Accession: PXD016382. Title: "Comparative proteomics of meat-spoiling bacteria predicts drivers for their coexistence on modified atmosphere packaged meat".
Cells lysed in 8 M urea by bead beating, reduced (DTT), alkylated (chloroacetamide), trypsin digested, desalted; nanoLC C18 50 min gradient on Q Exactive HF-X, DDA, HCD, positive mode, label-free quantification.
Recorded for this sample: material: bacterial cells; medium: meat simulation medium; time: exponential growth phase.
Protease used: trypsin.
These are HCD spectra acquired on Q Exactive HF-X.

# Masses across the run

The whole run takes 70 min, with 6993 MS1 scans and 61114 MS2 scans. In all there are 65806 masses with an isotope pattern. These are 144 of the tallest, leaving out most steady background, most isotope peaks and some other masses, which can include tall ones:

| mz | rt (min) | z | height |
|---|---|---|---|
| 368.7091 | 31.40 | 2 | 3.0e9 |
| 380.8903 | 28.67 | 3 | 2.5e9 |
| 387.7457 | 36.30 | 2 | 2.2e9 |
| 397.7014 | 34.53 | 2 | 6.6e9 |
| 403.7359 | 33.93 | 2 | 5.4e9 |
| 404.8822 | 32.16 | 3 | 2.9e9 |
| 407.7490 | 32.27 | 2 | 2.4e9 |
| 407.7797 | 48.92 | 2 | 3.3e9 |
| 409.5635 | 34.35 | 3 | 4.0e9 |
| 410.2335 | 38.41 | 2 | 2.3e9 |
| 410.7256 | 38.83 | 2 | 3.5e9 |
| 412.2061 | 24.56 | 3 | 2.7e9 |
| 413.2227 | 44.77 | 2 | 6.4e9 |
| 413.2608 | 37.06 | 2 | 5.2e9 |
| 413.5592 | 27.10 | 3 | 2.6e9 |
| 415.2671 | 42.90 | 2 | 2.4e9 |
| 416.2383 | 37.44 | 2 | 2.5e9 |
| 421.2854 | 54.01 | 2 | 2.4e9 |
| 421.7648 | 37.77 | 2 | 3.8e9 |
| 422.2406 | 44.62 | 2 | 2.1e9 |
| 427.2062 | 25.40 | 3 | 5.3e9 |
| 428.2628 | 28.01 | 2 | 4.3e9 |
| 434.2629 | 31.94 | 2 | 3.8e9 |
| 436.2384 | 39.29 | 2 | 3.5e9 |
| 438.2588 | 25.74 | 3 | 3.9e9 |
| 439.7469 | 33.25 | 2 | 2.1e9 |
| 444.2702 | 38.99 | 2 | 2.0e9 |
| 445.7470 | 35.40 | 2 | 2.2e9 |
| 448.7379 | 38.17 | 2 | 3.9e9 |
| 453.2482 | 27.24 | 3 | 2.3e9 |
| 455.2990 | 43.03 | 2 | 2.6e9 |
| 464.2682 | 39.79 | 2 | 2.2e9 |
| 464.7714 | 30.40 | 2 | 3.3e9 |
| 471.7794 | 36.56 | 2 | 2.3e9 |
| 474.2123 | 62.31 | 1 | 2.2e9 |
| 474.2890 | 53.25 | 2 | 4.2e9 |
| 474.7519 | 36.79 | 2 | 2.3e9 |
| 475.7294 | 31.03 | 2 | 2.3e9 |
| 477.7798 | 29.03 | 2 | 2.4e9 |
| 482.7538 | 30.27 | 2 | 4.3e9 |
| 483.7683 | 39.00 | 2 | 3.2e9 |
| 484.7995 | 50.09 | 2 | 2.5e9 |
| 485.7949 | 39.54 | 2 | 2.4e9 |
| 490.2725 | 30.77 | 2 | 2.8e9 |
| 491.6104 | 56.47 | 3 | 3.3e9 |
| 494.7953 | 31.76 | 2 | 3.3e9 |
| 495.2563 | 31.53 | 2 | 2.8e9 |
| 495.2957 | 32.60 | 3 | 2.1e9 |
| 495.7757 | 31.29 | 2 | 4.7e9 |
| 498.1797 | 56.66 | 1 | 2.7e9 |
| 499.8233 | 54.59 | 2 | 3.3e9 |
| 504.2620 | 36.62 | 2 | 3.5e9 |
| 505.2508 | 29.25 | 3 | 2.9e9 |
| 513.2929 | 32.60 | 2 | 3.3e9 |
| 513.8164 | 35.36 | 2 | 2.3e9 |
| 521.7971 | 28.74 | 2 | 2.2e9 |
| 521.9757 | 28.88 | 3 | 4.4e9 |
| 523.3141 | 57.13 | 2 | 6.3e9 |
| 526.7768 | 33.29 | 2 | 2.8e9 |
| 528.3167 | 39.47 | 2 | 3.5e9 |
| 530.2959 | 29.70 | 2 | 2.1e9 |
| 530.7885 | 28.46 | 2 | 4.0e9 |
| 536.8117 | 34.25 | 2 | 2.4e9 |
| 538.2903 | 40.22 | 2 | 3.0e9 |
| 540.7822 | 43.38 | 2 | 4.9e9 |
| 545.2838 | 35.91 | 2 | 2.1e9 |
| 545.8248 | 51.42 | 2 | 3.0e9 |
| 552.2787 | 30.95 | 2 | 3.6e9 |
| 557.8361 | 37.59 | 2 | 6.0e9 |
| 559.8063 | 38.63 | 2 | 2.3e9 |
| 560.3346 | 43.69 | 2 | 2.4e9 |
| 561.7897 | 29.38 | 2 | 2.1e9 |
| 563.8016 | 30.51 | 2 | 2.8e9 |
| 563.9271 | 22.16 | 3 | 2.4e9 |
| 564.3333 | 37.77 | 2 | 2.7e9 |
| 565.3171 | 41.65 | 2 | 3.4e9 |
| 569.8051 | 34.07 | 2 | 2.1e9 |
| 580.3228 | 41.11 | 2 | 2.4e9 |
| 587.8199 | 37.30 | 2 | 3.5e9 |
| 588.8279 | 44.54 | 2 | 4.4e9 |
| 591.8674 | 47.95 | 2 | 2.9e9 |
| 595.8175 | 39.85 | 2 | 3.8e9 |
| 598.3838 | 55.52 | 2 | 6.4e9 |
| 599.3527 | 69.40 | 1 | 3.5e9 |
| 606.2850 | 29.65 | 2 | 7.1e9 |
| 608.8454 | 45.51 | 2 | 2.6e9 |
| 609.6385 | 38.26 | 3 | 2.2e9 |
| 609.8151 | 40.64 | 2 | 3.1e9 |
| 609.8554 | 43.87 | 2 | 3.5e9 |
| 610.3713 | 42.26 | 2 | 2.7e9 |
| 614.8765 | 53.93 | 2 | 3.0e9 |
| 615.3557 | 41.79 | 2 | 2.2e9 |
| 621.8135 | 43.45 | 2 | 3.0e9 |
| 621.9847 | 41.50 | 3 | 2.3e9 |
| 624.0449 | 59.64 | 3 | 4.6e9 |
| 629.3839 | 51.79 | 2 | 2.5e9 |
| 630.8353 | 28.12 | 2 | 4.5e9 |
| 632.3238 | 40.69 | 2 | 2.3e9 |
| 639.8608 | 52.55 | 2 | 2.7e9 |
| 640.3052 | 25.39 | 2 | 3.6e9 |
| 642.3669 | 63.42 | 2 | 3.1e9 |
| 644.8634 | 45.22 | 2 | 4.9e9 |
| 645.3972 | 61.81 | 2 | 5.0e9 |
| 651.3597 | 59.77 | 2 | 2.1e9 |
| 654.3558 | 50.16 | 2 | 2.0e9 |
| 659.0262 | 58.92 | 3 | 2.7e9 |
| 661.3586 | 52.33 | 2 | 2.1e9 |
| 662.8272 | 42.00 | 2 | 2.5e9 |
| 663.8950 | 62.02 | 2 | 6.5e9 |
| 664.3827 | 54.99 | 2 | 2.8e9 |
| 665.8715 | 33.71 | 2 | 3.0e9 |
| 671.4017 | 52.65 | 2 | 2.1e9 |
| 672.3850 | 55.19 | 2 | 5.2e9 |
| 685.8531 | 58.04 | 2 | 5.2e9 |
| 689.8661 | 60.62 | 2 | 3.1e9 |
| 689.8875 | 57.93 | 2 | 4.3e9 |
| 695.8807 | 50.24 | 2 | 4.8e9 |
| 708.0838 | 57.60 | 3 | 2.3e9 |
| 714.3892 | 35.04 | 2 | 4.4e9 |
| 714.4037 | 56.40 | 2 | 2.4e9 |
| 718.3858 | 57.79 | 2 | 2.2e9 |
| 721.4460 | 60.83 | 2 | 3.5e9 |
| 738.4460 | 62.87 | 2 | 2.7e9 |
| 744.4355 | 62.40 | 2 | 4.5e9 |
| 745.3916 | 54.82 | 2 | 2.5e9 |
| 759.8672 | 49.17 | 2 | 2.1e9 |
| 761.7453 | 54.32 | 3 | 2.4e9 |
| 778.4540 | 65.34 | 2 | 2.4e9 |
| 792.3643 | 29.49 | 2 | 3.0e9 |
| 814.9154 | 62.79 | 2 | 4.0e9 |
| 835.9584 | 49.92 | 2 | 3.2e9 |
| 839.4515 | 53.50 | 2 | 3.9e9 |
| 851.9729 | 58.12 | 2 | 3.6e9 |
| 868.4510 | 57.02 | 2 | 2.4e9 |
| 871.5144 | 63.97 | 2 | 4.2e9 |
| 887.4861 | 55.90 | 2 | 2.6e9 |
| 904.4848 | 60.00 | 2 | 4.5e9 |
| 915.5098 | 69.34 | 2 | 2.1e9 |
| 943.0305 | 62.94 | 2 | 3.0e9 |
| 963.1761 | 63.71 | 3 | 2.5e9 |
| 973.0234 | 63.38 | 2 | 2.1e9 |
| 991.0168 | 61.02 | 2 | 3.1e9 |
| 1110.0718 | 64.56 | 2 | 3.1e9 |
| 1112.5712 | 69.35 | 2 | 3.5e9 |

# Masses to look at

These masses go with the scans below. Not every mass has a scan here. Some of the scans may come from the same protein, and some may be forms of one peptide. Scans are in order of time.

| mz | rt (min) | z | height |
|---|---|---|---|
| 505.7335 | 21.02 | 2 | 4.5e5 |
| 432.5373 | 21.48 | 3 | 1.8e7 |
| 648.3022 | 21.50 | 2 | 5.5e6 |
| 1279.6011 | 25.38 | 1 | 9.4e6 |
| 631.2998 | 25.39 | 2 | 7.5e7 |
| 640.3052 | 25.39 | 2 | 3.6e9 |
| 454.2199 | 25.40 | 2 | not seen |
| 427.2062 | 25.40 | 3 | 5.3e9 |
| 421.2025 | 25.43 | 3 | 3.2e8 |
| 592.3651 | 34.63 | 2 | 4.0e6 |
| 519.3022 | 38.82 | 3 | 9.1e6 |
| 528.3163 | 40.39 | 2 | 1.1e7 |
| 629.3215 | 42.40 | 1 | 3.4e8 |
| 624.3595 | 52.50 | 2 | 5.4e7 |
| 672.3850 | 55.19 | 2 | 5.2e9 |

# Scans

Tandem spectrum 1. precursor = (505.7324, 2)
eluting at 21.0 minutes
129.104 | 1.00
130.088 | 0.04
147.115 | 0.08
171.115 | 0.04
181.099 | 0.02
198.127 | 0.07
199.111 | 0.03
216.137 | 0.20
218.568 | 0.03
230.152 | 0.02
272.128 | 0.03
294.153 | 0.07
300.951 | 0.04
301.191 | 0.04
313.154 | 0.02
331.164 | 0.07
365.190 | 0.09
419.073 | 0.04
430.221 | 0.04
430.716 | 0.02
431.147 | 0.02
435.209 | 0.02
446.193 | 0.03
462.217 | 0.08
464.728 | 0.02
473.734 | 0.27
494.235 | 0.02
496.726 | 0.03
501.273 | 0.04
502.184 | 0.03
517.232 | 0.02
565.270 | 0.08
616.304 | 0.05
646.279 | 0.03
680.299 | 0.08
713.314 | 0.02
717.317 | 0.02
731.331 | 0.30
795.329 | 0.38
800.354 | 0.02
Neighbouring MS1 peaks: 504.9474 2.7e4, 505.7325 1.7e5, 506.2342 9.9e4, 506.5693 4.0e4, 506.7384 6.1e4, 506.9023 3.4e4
Fragment matches:
mz,ion
147.115,y1
294.153,y2
365.190,y3
494.235,y4
565.270,y5
680.299,y6
795.329,y7
462.217,y8 2+
216.137,b2
331.164,b3
446.193,b4
517.232,b5
646.279,b6
717.317,b7
129.104,y1-H2O
130.088,y1-NH3
230.152,y2-CH4SO
301.191,y3-CH4SO
501.273,y5-CH4SO
616.304,y6-CH4SO
731.331,y7-CH4SO
198.127,b2-H2O
199.111,b2-NH3
313.154,b3-H2O
800.354,b8-CH4SO
473.734,prec-CH4SO 2+
496.726,prec-H2O 2+
272.128,internal AEA
431.147,internal DDAE
Rank 1: SKDDAEAM[Oxidation]K (prob. 0.99)
From: Large ribosomal subunit protein bL12 (rplL, A0A2R7ZU75)

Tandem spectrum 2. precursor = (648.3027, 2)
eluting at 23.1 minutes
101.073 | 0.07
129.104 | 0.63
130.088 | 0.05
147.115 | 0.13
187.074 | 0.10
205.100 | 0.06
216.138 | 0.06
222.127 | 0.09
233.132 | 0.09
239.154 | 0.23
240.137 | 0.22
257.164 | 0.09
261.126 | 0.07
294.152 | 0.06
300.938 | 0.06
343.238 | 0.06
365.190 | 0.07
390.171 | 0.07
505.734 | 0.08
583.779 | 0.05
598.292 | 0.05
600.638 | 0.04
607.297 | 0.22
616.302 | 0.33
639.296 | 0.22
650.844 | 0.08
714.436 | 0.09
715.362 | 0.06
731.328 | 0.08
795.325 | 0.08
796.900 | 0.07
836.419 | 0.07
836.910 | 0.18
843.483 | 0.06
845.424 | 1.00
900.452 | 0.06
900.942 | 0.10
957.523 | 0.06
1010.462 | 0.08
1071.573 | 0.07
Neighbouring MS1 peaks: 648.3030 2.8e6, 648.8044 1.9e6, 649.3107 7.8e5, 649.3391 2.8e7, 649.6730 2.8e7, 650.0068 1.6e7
Compared with scan 1, the neutral mass is about 285.14 Da heavier. Recurring here: that scan's y1, y2, y3 and y7. Shifted by that mass: that scan's b3 to 616.302 (b6 here), b4 to 731.328 (b7 here).
Fragment matches:
mz,ion
147.115,y1
294.152,y2
365.190,y3
795.325,y7
1010.462,y9
505.734,y9 2+
583.779,y11 2+
187.074,b2
616.302,b6
731.328,b7
129.104,y1-H2O
130.088,y1-NH3
598.292,b6-H2O
639.296,prec-H2O 2+
Rank 1: EGVSKDDAEAM[Oxidation]K (prob. 0.99)
From: Large ribosomal subunit protein bL12 (rplL, A0A2R7ZU75)

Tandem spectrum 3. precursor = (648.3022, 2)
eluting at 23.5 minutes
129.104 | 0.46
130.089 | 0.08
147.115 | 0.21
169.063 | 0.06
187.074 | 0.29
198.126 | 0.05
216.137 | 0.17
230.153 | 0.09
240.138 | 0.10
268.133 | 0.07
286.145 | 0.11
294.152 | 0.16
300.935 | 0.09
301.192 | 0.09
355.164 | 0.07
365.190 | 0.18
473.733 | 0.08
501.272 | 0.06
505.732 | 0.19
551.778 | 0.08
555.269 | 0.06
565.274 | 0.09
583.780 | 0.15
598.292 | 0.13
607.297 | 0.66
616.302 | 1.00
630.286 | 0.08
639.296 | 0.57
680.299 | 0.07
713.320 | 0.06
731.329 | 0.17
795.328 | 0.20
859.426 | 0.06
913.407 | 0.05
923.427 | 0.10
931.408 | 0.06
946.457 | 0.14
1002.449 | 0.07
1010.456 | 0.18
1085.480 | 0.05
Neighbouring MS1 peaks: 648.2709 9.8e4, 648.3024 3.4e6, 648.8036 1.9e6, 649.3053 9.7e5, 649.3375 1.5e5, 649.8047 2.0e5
Same precursor as scan 2 and at about the same time. The peaks in common include scan 2's b7, y1, y2, y3, y7, y9, y9 2+ and y11 2+.
Fragment matches:
mz,ion
147.115,y1
294.152,y2
365.190,y3
565.274,y5
680.299,y6
795.328,y7
923.427,y8
1010.456,y9
505.732,y9 2+
555.269,y10 2+
583.780,y11 2+
187.074,b2
286.145,b3
501.272,b5
616.302,b6
731.329,b7
931.408,b9
1002.449,b10
129.104,y1-H2O
130.089,y1-NH3
230.153,y2-CH4SO
301.192,y3-CH4SO
859.426,y8-CH4SO
946.457,y9-CH4SO
473.733,y9-CH4SO 2+
551.778,y11-CH4SO 2+
169.063,b2-H2O
268.133,b3-H2O
355.164,b4-H2O
598.292,b6-H2O
713.320,b7-H2O
913.407,b9-H2O
639.296,prec-H2O 2+
198.126,internal SK-H2O
216.137,internal SK
Rank 1: EGVSKDDAEAM[Oxidation]K (prob. 0.99)
From: Large ribosomal subunit protein bL12 (rplL, A0A2R7ZU75)

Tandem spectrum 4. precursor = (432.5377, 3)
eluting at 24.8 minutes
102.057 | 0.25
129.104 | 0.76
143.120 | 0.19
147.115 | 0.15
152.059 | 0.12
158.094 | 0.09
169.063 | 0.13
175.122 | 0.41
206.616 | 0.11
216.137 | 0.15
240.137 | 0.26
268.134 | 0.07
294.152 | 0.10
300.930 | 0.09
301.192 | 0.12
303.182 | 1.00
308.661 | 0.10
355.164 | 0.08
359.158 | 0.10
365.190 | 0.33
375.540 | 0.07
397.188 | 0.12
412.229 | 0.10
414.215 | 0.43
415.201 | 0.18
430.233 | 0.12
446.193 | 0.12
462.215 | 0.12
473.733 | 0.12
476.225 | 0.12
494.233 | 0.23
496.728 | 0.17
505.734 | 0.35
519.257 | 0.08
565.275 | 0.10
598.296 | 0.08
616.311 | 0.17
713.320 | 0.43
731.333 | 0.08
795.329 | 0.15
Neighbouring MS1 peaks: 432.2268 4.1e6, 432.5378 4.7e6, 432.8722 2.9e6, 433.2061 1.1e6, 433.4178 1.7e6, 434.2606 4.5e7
The same neutral mass as scan 2, in a different charge state, but 2 min later. Shared peaks include scan 2's b6, b7, y1, y2, y3, y7 and y9 2+.
Fragment matches:
mz,ion
147.115,y1
294.152,y2
365.190,y3
494.233,y4
565.275,y5
795.329,y7
462.215,y8 2+
505.734,y9 2+
616.311,b6
731.333,b7
129.104,y1-H2O
301.192,y3-CH4SO
430.233,y4-CH4SO
476.225,y4-H2O
473.733,y9-CH4SO 2+
496.728,y9-H2O 2+
169.063,b2-H2O
268.134,b3-H2O
355.164,b4-H2O
598.296,b6-H2O
713.320,b7-H2O
102.057,a1
359.158,internal KDD
446.193,internal SKDD
Rank 1: EGVSKDDAEAM[Oxidation]K (prob. 0.99)
From: Large ribosomal subunit protein bL12 (rplL, A0A2R7ZU75)

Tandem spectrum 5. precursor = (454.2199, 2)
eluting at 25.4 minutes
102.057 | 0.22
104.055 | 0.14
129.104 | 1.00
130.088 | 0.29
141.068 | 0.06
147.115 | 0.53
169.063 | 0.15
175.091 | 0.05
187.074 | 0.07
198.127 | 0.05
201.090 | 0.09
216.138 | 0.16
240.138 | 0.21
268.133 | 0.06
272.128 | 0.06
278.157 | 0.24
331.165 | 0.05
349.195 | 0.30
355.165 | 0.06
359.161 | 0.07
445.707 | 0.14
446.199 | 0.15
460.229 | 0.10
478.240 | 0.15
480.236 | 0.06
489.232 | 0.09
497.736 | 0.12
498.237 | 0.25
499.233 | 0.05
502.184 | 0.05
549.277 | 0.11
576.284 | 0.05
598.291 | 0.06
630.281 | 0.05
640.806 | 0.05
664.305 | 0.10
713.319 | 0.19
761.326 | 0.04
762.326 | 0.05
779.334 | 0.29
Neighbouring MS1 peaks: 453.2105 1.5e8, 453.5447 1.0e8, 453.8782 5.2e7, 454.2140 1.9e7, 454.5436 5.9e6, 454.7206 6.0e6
Fragment matches:
mz,ion
147.115,y1
278.157,y2
349.195,y3
478.240,y4
549.277,y5
664.305,y6
779.334,y7
359.161,b3
630.281,b6
761.326,b7
129.104,y1-H2O
130.088,y1-NH3
460.229,y4-H2O
216.138,a2
331.165,a3
445.707,prec-NH3 2+
187.074,internal DA
201.090,internal AE
272.128,internal AEA
102.057,immonium E
104.055,immonium M
Rank 1: KDDAEAMK (prob. 0.99)
From: Large ribosomal subunit protein bL12 (rplL, A0A2R7ZU75)

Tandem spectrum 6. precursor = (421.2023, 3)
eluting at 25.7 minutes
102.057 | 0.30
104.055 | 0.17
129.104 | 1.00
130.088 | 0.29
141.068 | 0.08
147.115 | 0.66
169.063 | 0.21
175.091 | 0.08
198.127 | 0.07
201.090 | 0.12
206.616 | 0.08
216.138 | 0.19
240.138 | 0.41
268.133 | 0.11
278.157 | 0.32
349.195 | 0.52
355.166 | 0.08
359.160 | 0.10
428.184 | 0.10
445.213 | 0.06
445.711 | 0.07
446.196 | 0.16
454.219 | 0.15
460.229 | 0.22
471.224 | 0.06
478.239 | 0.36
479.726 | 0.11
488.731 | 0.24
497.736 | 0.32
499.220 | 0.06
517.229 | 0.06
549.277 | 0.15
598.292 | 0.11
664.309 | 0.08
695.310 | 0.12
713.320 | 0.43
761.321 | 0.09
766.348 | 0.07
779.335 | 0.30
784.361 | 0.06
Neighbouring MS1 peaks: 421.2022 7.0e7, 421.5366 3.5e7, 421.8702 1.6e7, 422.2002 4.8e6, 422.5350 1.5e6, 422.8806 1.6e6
Fragment matches:
mz,ion
147.115,y1
278.157,y2
349.195,y3
478.239,y4
549.277,y5
664.309,y6
779.335,y7
454.219,y8 2+
488.731,y9 2+
355.166,b4
598.292,b6
713.320,b7
784.361,b8
129.104,y1-H2O
130.088,y1-NH3
460.229,y4-H2O
761.321,y7-H2O
445.213,y8-H2O 2+
445.711,y8-NH3 2+
479.726,y9-H2O 2+
169.063,b2-H2O
268.133,b3-H2O
695.310,b7-H2O
766.348,b8-H2O
102.057,a1
198.127,internal S[Dehydrated]K
201.090,internal AE
359.160,internal KDD
428.184,internal S[Dehydrated]KDD
104.055,immonium M
Rank 1: EGVS[Dehydrated]KDDAEAMK (prob. 0.50); alternatively E[Dehydrated]GVSKDDAEAMK (prob. 0.35)
From: Large ribosomal subunit protein bL12 (rplL, A0A2R7ZU75), if the peptide is right

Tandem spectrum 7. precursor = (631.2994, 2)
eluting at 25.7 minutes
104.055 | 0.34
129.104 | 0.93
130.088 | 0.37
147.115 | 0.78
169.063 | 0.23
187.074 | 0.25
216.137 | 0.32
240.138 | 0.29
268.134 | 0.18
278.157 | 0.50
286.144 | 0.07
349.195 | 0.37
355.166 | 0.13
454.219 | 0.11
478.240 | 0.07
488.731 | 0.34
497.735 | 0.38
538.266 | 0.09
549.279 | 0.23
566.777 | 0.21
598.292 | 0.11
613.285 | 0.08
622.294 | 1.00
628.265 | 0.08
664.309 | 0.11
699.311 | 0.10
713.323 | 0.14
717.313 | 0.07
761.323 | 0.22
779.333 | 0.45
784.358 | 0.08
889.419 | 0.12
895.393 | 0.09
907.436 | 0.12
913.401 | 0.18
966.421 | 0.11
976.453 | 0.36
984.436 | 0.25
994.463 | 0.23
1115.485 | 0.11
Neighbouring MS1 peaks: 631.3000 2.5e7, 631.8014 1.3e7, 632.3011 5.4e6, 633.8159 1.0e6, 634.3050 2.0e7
Compared with scan 3, this peptide measures about 34.01 Da lighter. Shared peaks include that scan's b2, b3 and y1. Moved by the same mass, divided by the ion's charge: that scan's y9 to 976.453, y9 2+ to 488.731, y10 2+ to 538.266, y11 2+ to 566.777.
Fragment matches:
mz,ion
147.115,y1
278.157,y2
349.195,y3
478.240,y4
549.279,y5
664.309,y6
779.333,y7
907.436,y8
454.219,y8 2+
976.453,y9
488.731,y9 2+
538.266,y10 2+
566.777,y11 2+
187.074,b2
286.144,b3
355.166,b4
598.292,b6
713.323,b7
784.358,b8
913.401,b9
984.436,b10
1115.485,b11
129.104,y1-H2O
130.088,y1-NH3
761.323,y7-H2O
889.419,y8-H2O
169.063,b2-H2O
268.134,b3-H2O
895.393,b9-H2O
966.421,b10-H2O
622.294,prec-H2O 2+
104.055,immonium M
Rank 1: EGVS[Dehydrated]KDDAEAMK (prob. 0.90)
From: Large ribosomal subunit protein bL12 (rplL, A0A2R7ZU75)

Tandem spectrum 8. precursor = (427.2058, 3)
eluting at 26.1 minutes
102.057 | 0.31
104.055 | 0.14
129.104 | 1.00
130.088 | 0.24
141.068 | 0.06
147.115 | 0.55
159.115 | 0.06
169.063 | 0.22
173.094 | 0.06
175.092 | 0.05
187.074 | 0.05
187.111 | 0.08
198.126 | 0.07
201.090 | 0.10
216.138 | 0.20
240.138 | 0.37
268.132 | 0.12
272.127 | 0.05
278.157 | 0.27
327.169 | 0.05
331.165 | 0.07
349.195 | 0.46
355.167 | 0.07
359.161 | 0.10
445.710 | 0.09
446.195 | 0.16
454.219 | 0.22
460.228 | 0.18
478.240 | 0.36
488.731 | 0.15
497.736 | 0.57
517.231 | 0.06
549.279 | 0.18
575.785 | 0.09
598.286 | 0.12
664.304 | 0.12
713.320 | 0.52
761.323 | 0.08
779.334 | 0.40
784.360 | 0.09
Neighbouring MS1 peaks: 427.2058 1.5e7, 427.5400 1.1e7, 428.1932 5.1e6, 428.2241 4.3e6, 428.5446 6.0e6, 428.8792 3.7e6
Compared with scan 3, this peptide measures about 15.99 Da lighter. Recurring here: that scan's b2 and y1. Moved by the same mass: scan 3's y2 to 278.157, y3 to 349.195, y5 to 549.279, y6 to 664.304, y7 to 779.334.
Fragment matches:
mz,ion
147.115,y1
278.157,y2
349.195,y3
478.240,y4
549.279,y5
664.304,y6
779.334,y7
454.219,y8 2+
497.736,y9 2+
575.785,y11 2+
187.074,b2
129.104,y1-H2O
130.088,y1-NH3
460.228,y4-H2O
761.323,y7-H2O
445.710,y8-NH3 2+
488.731,y9-H2O 2+
169.063,b2-H2O
268.132,b3-H2O
355.167,b4-H2O
598.286,b6-H2O
713.320,b7-H2O
784.360,b8-H2O
102.057,a1
159.115,internal VS-CO
173.094,internal AE-CO
187.111,internal VS
198.126,internal SK-H2O
201.090,internal AE
216.138,internal SK
272.127,internal AEA
331.165,internal SKD
359.161,internal KDD
446.195,internal SKDD
104.055,immonium M
Rank 1: EGVSKDDAEAMK (prob. 0.99)
From: Large ribosomal subunit protein bL12 (rplL, A0A2R7ZU75)

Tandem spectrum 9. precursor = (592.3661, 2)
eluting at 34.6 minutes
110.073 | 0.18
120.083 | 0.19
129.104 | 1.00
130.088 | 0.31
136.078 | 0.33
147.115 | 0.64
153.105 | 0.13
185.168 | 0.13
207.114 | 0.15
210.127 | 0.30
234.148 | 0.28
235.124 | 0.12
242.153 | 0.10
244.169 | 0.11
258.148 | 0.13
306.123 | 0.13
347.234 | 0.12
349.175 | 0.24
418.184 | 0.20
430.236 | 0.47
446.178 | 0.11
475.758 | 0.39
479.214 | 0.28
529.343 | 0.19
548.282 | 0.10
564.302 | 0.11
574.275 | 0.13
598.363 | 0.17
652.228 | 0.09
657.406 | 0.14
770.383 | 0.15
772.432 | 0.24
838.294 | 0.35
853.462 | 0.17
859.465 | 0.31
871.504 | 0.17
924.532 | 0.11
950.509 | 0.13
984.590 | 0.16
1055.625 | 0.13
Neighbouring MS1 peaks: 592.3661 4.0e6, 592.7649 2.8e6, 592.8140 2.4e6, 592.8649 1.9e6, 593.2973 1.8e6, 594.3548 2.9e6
Fragment matches:
mz,ion
147.115,y1
529.343,y5
657.406,y7
772.432,y8
871.504,y9
984.590,y10
1055.625,y11
924.532,b10
129.104,y1-H2O
130.088,y1-NH3
Rank 1: KALVDGAPTAIK (prob. 0.50); alternatively KALVDGAPTALK (prob. 0.50)
From: Large ribosomal subunit protein bL12 (rplL, A0A2R7ZU75)

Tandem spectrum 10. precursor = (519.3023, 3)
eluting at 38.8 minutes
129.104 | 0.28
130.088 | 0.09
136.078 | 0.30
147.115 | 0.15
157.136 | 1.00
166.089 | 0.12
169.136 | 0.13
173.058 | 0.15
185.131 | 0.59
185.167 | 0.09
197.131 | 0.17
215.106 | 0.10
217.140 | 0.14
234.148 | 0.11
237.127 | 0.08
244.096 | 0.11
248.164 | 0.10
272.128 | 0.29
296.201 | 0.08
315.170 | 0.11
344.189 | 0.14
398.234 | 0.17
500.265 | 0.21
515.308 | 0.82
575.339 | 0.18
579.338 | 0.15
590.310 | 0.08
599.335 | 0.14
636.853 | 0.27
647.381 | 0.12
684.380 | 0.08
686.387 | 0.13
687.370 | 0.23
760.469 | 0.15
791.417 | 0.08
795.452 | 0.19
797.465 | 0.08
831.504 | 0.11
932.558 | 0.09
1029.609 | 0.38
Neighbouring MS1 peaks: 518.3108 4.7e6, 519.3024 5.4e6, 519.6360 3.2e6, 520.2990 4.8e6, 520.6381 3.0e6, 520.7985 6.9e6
Fragment matches:
mz,ion
147.115,y1
234.148,y2
647.381,y6
760.469,y7
831.504,y8
932.558,y9
1029.609,y10
515.308,y10 2+
579.338,y12 2+
636.853,y13 2+
686.387,y14 2+
185.131,b2
129.104,y1-H2O
130.088,y1-NH3
157.136,a2
173.058,internal DG
215.106,internal VD
244.096,internal DGA
272.128,internal VDG
315.170,internal KEG
Rank 1: ALVDGAPTAIKEGVSK (prob. 0.50); alternatively ALVDGAPTALKEGVSK (prob. 0.50)
From: Large ribosomal subunit protein bL12 (rplL, A0A2R7ZU75)

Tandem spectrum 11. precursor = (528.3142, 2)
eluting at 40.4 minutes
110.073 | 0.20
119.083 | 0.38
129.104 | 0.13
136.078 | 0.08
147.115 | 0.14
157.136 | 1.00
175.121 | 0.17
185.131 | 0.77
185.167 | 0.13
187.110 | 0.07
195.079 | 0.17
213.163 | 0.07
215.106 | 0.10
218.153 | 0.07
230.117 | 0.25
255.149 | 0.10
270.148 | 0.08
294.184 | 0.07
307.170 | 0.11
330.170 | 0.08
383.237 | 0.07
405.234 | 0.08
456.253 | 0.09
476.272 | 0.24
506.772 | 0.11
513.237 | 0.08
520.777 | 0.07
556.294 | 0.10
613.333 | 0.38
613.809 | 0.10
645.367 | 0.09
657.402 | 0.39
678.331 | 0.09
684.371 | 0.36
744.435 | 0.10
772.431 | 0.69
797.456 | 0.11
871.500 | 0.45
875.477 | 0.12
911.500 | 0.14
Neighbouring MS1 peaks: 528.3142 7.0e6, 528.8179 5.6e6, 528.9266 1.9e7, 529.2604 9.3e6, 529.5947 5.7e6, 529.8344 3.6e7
Fragment matches:
mz,ion
147.115,y1
657.402,y7
772.431,y8
871.500,y9
185.131,b2
456.253,b5
129.104,y1-H2O
157.136,a2
185.167,internal LV-CO
187.110,internal VD-CO
213.163,internal LV
215.106,internal VD
270.148,internal APT
383.237,internal PTAI
Rank 1: ALVDGAPTAIK (prob. 0.50); alternatively ALVDGAPTALK (prob. 0.50)
From: Large ribosomal subunit protein bL12 (rplL, A0A2R7ZU75)
Likely also present: TQEDAENLAHAMVR, 3+, precursor 528.93. Ions: y1 175.121, b2 230.117, y3 405.234, y4 476.272, y5 613.333, y6 684.371, y7 797.456, y8 911.500

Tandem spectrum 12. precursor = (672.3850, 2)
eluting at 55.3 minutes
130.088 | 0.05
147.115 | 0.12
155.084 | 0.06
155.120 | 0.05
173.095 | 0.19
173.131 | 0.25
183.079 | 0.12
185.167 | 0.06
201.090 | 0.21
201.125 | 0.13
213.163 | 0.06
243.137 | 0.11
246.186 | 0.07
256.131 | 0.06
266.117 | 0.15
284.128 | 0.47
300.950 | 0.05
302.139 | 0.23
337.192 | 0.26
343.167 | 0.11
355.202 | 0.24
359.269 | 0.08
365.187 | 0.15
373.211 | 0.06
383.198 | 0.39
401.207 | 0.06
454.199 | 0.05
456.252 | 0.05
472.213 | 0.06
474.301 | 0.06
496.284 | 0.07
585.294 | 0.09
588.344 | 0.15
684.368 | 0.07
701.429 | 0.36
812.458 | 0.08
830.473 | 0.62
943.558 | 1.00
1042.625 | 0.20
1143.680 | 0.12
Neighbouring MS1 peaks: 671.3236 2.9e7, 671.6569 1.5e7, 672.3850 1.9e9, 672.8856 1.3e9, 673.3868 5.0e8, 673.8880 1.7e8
Fragment matches:
mz,ion
147.115,y1
246.186,y2
359.269,y3
474.301,y4
588.344,y5
701.429,y6
830.473,y7
943.558,y8
1042.625,y9
1143.680,y10
201.090,b2
302.139,b3
401.207,b4
130.088,y1-NH3
812.458,y7-H2O
183.079,b2-H2O
284.128,b3-H2O
383.198,b4-H2O
496.284,b5-H2O
173.095,a2
373.211,a4
173.131,internal TV-CO
185.167,internal VL-CO
201.125,internal TV
213.163,internal VL
243.137,internal LE
343.167,internal LND
456.252,internal LNDL
472.213,internal ELND
Rank 1: EATVLELNDLVK (prob. 0.99)
From: Large ribosomal subunit protein bL12 (rplL, A0A2R7ZU75)

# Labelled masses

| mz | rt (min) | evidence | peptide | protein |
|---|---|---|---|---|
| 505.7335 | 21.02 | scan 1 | SKDDAEAM[Oxidation]K | rplL |
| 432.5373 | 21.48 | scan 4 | EGVSKDDAEAM[Oxidation]K | rplL |
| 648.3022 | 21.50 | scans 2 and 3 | EGVSKDDAEAM[Oxidation]K | rplL |
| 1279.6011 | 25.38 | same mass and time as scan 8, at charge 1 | EGVSKDDAEAMK | rplL |
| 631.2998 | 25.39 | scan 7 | EGVS[Dehydrated]KDDAEAMK | rplL |
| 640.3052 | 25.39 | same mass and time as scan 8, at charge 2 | EGVSKDDAEAMK | rplL |
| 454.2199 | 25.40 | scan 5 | KDDAEAMK | rplL |
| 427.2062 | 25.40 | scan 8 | EGVSKDDAEAMK | rplL |
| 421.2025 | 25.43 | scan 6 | EGVS[Dehydrated]KDDAEAMK (only a guess) | rplL, if the peptide is right |
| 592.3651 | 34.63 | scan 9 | KALVDGAPTAIK (I or L uncertain) | rplL |
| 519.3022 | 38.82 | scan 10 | ALVDGAPTAIKEGVSK (I or L uncertain) | rplL |
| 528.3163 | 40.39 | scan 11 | ALVDGAPTAIK (I or L uncertain) | rplL |
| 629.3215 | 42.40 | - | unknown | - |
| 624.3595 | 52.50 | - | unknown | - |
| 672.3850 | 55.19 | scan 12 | EATVLELNDLVK | rplL |

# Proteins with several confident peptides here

- Scans 1, 2, 3, 4, 5, 7, 8, 9, 10, 11 and 12: 7 peptides of Large ribosomal subunit protein bL12 (rplL, A0A2R7ZU75). These scans cover residues 14-25 and 85-108 of its 121 residues. Scan 6 may belong here too.